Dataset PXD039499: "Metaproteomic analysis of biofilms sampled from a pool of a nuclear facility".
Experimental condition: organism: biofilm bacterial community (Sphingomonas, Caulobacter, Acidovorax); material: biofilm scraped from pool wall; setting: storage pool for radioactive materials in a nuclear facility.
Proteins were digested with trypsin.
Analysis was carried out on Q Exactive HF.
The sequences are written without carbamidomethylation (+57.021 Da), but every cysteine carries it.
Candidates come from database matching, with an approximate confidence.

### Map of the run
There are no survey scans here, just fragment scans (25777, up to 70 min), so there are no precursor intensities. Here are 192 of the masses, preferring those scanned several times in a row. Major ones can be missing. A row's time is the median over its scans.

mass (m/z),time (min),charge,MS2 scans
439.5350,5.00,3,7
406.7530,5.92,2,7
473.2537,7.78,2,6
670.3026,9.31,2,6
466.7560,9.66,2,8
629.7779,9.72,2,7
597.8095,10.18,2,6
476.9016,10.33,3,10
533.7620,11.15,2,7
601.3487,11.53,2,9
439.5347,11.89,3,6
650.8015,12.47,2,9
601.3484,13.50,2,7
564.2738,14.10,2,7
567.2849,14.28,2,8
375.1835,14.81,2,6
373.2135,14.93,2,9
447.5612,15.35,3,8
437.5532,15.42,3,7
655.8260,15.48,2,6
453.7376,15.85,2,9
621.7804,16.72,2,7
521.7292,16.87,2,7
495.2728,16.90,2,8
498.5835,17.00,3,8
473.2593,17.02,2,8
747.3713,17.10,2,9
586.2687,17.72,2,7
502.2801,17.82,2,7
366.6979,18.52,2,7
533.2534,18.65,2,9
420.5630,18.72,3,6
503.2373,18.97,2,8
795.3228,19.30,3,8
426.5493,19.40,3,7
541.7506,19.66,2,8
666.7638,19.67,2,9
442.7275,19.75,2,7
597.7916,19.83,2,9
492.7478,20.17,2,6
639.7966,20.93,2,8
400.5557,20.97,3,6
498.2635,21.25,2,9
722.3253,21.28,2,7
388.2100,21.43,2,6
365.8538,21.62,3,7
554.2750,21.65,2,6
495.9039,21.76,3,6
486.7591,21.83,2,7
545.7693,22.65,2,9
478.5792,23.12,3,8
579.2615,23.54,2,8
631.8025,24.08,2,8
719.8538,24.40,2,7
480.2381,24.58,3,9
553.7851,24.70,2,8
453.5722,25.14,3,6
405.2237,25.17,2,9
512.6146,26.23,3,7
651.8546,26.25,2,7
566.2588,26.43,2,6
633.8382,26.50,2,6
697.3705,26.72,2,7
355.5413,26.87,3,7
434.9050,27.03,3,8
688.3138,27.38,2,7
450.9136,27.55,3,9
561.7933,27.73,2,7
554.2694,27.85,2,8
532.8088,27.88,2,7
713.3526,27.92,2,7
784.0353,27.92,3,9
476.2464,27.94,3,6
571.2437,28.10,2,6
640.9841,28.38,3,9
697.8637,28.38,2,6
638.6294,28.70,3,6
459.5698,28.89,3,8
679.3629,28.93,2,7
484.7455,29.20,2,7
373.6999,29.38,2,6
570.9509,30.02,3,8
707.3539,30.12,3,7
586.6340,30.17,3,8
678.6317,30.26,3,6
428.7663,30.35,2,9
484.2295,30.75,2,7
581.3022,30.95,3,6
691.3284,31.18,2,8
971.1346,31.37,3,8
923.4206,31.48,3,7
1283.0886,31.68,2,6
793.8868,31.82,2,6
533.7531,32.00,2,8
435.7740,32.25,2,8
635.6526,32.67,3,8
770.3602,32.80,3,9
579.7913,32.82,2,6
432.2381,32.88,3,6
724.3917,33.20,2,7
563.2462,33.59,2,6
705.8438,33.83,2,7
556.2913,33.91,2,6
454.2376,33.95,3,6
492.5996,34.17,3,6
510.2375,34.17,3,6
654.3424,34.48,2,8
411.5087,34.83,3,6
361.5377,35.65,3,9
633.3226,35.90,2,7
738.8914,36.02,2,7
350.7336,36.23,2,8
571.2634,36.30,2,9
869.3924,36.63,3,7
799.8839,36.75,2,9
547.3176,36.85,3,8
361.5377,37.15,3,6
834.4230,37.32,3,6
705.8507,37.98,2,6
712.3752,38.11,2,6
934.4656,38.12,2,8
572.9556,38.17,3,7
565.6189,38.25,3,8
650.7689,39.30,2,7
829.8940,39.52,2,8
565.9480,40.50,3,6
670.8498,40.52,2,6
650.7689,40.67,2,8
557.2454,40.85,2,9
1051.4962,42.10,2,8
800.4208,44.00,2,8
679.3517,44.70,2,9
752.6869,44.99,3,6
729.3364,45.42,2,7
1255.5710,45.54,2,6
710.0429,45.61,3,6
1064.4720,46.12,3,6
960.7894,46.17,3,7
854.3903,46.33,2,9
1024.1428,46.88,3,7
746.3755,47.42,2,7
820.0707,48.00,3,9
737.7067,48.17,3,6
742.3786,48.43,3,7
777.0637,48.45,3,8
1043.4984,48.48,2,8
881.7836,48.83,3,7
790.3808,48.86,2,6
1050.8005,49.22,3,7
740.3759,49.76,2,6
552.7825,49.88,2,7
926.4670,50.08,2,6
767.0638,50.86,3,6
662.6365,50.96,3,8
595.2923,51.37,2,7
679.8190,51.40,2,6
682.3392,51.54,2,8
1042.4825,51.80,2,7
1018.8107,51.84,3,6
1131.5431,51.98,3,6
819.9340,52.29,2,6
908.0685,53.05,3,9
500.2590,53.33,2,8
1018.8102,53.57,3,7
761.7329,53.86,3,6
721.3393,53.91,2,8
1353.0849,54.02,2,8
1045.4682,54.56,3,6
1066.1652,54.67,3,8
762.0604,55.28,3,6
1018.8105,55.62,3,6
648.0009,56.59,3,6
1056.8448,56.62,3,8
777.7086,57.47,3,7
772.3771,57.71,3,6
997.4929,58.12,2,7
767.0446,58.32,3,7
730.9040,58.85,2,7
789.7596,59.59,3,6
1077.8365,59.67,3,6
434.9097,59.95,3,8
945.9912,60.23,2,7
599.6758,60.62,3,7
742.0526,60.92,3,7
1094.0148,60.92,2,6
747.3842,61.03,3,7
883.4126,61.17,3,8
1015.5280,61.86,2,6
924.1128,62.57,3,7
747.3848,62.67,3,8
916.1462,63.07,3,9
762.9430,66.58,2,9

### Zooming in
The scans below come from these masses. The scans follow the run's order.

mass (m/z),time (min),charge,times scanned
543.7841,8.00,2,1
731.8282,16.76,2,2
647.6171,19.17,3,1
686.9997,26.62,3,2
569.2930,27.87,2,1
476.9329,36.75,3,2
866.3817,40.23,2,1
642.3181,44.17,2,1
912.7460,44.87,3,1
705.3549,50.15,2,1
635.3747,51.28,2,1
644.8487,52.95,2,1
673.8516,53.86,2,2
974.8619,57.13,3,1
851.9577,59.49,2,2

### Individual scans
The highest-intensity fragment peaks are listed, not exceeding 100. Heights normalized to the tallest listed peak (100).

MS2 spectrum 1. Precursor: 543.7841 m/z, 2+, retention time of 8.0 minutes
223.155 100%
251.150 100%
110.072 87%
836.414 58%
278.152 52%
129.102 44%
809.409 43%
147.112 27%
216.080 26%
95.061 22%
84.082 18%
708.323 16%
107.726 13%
Putative peptide: HLKTEAEMK
Est. probability: 0.99
Next best: n/a
Fragment matches: 84.082 [imm. K-NH3], 110.072 [imm. H], 129.102 [y1-H2O], 147.112 [y1], 223.155 [a2], 251.150 [b2], 278.152 [y2], 708.323 [y6], 809.409 [b7], 836.414 [y7]

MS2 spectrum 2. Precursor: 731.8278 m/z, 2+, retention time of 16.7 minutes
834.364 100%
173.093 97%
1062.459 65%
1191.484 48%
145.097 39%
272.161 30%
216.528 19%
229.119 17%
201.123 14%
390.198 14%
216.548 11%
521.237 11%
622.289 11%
Putative peptide: TAVEGGNPDTMNEK
Est. probability: 0.99
Next best: n/a
Fragment matches: 145.097 [a2], 173.093 [b2], 201.123 [VE-CO internal], 229.119 [VE internal], 272.161 [b3], 390.198 [y3], 521.237 [y4], 622.289 [y5], 834.364 [y7], 1062.459 [y10], 1191.484 [y11]

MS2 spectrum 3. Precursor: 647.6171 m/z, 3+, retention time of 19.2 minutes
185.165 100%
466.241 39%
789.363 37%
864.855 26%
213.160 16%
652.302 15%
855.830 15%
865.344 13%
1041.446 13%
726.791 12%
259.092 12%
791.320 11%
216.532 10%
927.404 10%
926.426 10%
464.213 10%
Putative peptide: LVEEENADDHHADSFGR
Est. probability: 0.90
Next best: n/a
Fragment matches: 185.165 [a2], 213.160 [b2], 259.092 [EE internal], 466.241 [y4], 652.302 [y6], 726.791 [y13-H2O(2+)], 789.363 [y7], 791.320 [y14-H2O(2+)], 855.830 [y15-H2O(2+)], 864.855 [y15(2+)], 926.426 [y8], 1041.446 [y9]

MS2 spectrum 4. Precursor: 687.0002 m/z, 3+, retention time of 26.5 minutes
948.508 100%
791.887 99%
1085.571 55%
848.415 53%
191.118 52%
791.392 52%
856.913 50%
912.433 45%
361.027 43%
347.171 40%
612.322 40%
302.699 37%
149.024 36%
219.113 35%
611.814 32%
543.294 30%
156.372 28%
Putative peptide: FAQMMIDHHTQTTAATVR
Est. probability: 0.90
Next best: n/a
Fragment matches: 191.118 [a2], 219.113 [b2], 347.171 [b3], 543.294 [y10(2+)], 611.814 [y11(2+)], 791.392 [y14(2+)], 791.887 [y14(2+) M+1], 856.913 [y15(2+)], 912.433 [y16-NH3(2+)], 948.508 [y9], 1085.571 [y10]

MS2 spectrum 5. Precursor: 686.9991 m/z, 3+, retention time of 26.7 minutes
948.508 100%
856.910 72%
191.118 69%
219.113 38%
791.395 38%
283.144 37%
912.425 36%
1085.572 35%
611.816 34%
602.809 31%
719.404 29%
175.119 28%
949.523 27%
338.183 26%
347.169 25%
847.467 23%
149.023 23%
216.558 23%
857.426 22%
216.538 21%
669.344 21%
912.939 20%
The same precursor as scan 4 and at about the same time. Recurring here: scan 4's b2, b3, y9, y10, y11(2+), y14(2+) and y15(2+).
Putative peptide: FAQMMIDHHTQTTAATVR
Est. probability: 0.99
Next best: n/a
Fragment matches: 175.119 [y1], 191.118 [a2], 219.113 [b2], 347.169 [b3], 602.809 [y11-H2O(2+)], 611.816 [y11(2+)], 719.404 [y7], 791.395 [y14(2+)], 847.467 [y8], 856.910 [y15(2+)], 912.425 [y16-NH3(2+)], 948.508 [y9], 1085.572 [y10]

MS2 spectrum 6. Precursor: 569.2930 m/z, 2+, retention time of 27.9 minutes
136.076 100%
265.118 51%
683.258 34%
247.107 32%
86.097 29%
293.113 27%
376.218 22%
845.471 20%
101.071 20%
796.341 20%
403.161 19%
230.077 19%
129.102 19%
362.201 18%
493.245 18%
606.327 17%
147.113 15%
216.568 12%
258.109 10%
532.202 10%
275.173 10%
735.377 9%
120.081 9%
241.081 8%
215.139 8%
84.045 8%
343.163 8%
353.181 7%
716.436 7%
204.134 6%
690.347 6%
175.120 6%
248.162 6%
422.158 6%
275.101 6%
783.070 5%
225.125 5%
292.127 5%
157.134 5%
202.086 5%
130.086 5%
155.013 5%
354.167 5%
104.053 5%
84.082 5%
Putative peptide: YEELQVTAGK
Est. probability: 0.85
Next best: n/a
Fragment matches: 84.045 [imm. E-H2O], 84.082 [imm. K-NH3], 86.097 [imm. L/I], 101.071 [imm. Q], 129.102 [y1-H2O], 130.086 [y1-NH3], 136.076 [imm. Y], 147.113 [y1], 204.134 [y2], 265.118 [a2], 275.101 [b2-H2O], 275.173 [y3], 293.113 [b2], 376.218 [y4], 422.158 [b3], 716.436 [y7], 845.471 [y8]

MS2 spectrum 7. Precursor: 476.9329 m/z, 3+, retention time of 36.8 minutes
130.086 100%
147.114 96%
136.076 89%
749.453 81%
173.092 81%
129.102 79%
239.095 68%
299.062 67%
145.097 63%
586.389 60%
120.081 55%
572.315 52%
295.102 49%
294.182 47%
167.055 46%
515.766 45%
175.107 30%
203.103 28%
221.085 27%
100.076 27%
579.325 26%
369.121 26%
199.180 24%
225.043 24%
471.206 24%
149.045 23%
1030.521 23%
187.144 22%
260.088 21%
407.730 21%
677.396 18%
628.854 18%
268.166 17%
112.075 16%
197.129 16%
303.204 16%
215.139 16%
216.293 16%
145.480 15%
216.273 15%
Putative peptide: ATLLSEHNAVVFK
Est. probability: 0.99
Next best: n/a
Fragment matches: 120.081 [imm. F], 129.102 [y1-H2O], 130.086 [y1-NH3], 145.097 [a2], 147.114 [y1], 173.092 [b2], 187.144 [TL-CO internal], 197.129 [y3(2+)], 215.139 [TL internal], 268.166 [b3-H2O], 294.182 [y2], 407.730 [y7(2+)], 515.766 [y9(2+)], 572.315 [y10(2+)], 628.854 [y11(2+)], 677.396 [y6], 1030.521 [y9]

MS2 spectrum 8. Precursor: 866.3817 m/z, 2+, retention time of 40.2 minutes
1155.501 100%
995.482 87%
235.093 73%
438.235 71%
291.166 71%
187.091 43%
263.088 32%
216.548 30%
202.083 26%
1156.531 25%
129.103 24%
Putative peptide: MMSNLCSQQDVFSGK
Est. probability: 0.90
Next best: n/a
Fragment matches: 129.103 [y1-H2O], 202.083 [SN internal], 235.093 [a2], 263.088 [b2], 291.166 [y3], 438.235 [y4], 995.482 [y9], 1155.501 [y10]

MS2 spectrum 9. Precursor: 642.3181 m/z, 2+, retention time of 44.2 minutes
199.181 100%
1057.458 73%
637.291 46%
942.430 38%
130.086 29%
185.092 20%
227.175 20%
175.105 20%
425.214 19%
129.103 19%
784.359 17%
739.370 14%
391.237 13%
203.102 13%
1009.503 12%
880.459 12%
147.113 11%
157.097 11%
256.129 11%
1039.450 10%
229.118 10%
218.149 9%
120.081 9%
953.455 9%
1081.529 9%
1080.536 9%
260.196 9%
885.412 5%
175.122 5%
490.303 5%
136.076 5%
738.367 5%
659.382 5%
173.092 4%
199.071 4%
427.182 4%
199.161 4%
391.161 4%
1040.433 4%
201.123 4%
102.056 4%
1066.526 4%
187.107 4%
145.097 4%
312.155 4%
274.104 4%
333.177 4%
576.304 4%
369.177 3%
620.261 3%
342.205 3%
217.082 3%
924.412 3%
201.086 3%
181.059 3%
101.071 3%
Putative peptide: LIDGTFPDYSR
Est. probability: 0.99
Next best: n/a
Fragment matches: 120.081 [imm. F], 136.076 [imm. Y], 175.122 [y1], 199.181 [a2], 201.123 [ID-CO internal], 227.175 [b2], 229.118 [ID internal], 274.104 [DGT internal], 342.205 [b3], 425.214 [y3], 620.261 [y5-NH3], 637.291 [y5], 784.359 [y6], 885.412 [y7], 924.412 [y8-H2O], 942.430 [y8], 1039.450 [y9-H2O], 1040.433 [y9-NH3], 1057.458 [y9]
Probable second peptide in the scan: TTAENEFVMLK, charge 2, m/z 641.82; its peaks: 147.113 [y1], 203.102 [b2], 260.196 [y2], 391.237 [y3], 490.303 [y4], 880.459 [y7], 1009.503 [y8], 1080.536 [y9]

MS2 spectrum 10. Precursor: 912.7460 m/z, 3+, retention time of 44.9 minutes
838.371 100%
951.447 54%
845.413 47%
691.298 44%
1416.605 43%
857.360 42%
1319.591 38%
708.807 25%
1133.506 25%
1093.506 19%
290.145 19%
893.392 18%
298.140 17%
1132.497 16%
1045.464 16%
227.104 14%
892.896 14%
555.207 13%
Putative peptide: LGADHTLHPDDEDPEAAIFGQTDDR selected as M+1
Est. probability: 0.90
Next best: n/a
Fragment matches: 227.104 [PE internal], 290.145 [y2], 298.140 [b6(2+)], 691.298 [y6], 708.807 [b13(2+)], 838.371 [y7], 845.413 [b8], 857.360 [b16(2+)], 892.896 [b17(2+)], 893.392 [b17(2+) M+1], 951.447 [y8], 1093.506 [y10], 1416.605 [b13]

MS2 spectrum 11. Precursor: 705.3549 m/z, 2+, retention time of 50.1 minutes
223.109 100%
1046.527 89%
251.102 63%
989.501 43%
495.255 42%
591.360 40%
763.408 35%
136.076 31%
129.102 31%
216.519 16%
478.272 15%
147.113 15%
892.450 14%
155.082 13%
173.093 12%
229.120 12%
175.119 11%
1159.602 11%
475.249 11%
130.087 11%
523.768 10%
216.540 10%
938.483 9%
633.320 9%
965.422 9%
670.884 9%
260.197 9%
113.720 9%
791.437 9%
Putative peptide: SYLGPEGDIGFVR
Est. probability: 0.99
Next best: n/a
Fragment matches: 136.076 [imm. Y], 155.082 [GP internal], 175.119 [y1], 223.109 [a2], 229.120 [DI internal], 251.102 [b2], 478.272 [y4], 495.255 [y9(2+)], 523.768 [y10(2+)], 591.360 [y5], 763.408 [y7], 892.450 [y8], 989.501 [y9], 1046.527 [y10], 1159.602 [y11]

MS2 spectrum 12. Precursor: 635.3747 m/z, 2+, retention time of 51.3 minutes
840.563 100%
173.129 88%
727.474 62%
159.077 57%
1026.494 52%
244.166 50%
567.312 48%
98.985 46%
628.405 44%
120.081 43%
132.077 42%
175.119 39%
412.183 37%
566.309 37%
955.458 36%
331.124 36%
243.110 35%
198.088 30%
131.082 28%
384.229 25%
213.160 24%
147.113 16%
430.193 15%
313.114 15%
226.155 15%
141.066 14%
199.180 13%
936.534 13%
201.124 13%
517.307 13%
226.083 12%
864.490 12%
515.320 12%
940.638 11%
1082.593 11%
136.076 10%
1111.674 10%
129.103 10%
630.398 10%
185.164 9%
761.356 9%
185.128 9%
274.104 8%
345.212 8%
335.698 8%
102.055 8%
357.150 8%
Putative peptide: GTGDVIVLIGTPK
Est. probability: 0.99
Next best: n/a
Fragment matches: 129.103 [y1-H2O], 131.082 [a2], 141.066 [b2-H2O], 147.113 [y1], 159.077 [b2], 185.164 [VI-CO internal], 198.088 [b3-H2O], 213.160 [VI internal], 226.155 [y2-H2O], 244.166 [y2], 274.104 [TGD internal], 313.114 [b4-H2O], 331.124 [b4], 345.212 [y3], 384.229 [y4-H2O], 412.183 [b5-H2O], 430.193 [b5], 515.320 [y5], 628.405 [y6], 727.474 [y7], 840.563 [y8], 1111.674 [y11]

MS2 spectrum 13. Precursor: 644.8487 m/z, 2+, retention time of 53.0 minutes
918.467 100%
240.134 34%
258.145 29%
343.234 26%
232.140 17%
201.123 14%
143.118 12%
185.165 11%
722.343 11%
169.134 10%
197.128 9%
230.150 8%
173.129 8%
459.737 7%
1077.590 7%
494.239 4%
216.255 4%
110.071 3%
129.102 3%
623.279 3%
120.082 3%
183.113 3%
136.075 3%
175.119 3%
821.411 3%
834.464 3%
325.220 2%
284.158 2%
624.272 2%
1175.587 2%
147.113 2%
Putative peptide: ISGIPVVEFDGR
Est. probability: 0.99
Next best: n/a
Fragment matches: 120.082 [imm. F], 169.134 [PV-CO internal], 173.129 [a2], 175.119 [y1], 183.113 [b2-H2O], 197.128 [PV internal], 201.123 [b2], 230.150 [a3], 232.140 [y2], 240.134 [b3-H2O], 258.145 [b3], 459.737 [y8(2+)], 494.239 [y4], 623.279 [y5], 722.343 [y6], 821.411 [y7], 918.467 [y8]

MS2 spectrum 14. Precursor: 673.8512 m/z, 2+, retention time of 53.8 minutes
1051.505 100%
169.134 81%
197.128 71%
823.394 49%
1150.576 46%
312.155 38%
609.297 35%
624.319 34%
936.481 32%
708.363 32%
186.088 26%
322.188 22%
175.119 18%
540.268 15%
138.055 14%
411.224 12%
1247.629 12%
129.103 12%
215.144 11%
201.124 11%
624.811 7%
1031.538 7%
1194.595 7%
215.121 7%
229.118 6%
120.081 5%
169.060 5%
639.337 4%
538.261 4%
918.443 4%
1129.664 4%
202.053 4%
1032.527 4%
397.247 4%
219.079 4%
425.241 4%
Putative peptide: VPVDLDVASEFR
Est. probability: 0.65
Next best: VPVDIDVASEFR [0.35]
Fragment matches for the leading candidate: 120.081 [imm. F], 169.134 [a2], 175.119 [y1], 197.128 [b2], 201.124 [DL-CO internal], 229.118 [DL internal], 312.155 [PVD internal], 322.188 [y2], 411.224 [b4], 425.241 [PVDL internal], 538.261 [y4], 540.268 [PVDLD internal], 609.297 [y5], 624.319 [y11(2+)], 639.337 [b6], 708.363 [y6], 823.394 [y7], 936.481 [y8], 1051.505 [y9], 1150.576 [y10], 1247.629 [y11]

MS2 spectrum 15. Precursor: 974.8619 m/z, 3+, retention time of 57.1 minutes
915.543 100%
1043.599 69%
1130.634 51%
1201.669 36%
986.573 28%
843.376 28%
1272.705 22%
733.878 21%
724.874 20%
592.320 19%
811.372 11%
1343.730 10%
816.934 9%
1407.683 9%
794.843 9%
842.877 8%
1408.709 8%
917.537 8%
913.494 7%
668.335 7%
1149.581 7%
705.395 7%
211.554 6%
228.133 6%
Putative peptide: ILHSGVGGITESDVTLAAASGAPIIGFNVR
Est. probability: 0.90
Next best: n/a
Fragment matches: 228.133 [GGI internal], 592.320 [y5], 705.395 [y6], 724.874 [b15-H2O(2+)], 733.878 [b15(2+)], 816.934 [b17-H2O(2+)], 915.543 [y8], 986.573 [y9], 1043.599 [y10], 1130.634 [y11], 1201.669 [y12], 1272.705 [y13], 1343.730 [y14]

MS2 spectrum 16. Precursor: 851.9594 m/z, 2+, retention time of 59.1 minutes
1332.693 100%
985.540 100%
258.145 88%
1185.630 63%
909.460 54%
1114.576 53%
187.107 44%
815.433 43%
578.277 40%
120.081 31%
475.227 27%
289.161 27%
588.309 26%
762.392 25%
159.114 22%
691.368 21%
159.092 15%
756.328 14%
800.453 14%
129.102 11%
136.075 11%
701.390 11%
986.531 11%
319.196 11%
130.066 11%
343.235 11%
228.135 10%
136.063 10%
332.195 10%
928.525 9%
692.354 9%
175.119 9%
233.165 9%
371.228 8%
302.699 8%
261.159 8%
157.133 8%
Putative peptide: SVAIFAEGINLLGENR
Est. probability: 0.50
Next best: SVAIFAEGINILGENR [0.50]
Fragment matches for the leading candidate: 120.081 [imm. F], 159.114 [a2], 175.119 [y1], 187.107 [b2], 228.135 [IN internal], 233.165 [IF-CO internal], 258.145 [b3], 261.159 [IF internal], 289.161 [y2], 332.195 [AIF internal], 343.235 [a4], 371.228 [b4], 475.227 [y4], 588.309 [y5], 701.390 [y6], 815.433 [y7], 928.525 [y8], 985.540 [y9], 1114.576 [y10], 1185.630 [y11], 1332.693 [y12]

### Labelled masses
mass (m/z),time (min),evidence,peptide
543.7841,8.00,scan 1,HLKTEAEMK
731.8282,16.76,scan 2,TAVEGGNPDTMNEK
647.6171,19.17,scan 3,LVEEENADDHHADSFGR
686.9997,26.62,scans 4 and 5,FAQMMIDHHTQTTAATVR
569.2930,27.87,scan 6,YEELQVTAGK
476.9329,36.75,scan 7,ATLLSEHNAVVFK
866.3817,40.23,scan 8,MMSNLCSQQDVFSGK
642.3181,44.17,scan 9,LIDGTFPDYSR
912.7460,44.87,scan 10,LGADHTLHPDDEDPEAAIFGQTDDR selected as M+1
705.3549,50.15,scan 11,SYLGPEGDIGFVR
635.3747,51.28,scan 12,GTGDVIVLIGTPK
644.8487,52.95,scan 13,ISGIPVVEFDGR
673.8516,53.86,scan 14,VPVDLDVASEFR (I or L uncertain)
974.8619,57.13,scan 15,ILHSGVGGITESDVTLAAASGAPIIGFNVR
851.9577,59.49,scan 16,SVAIFAEGINLLGENR (I or L uncertain)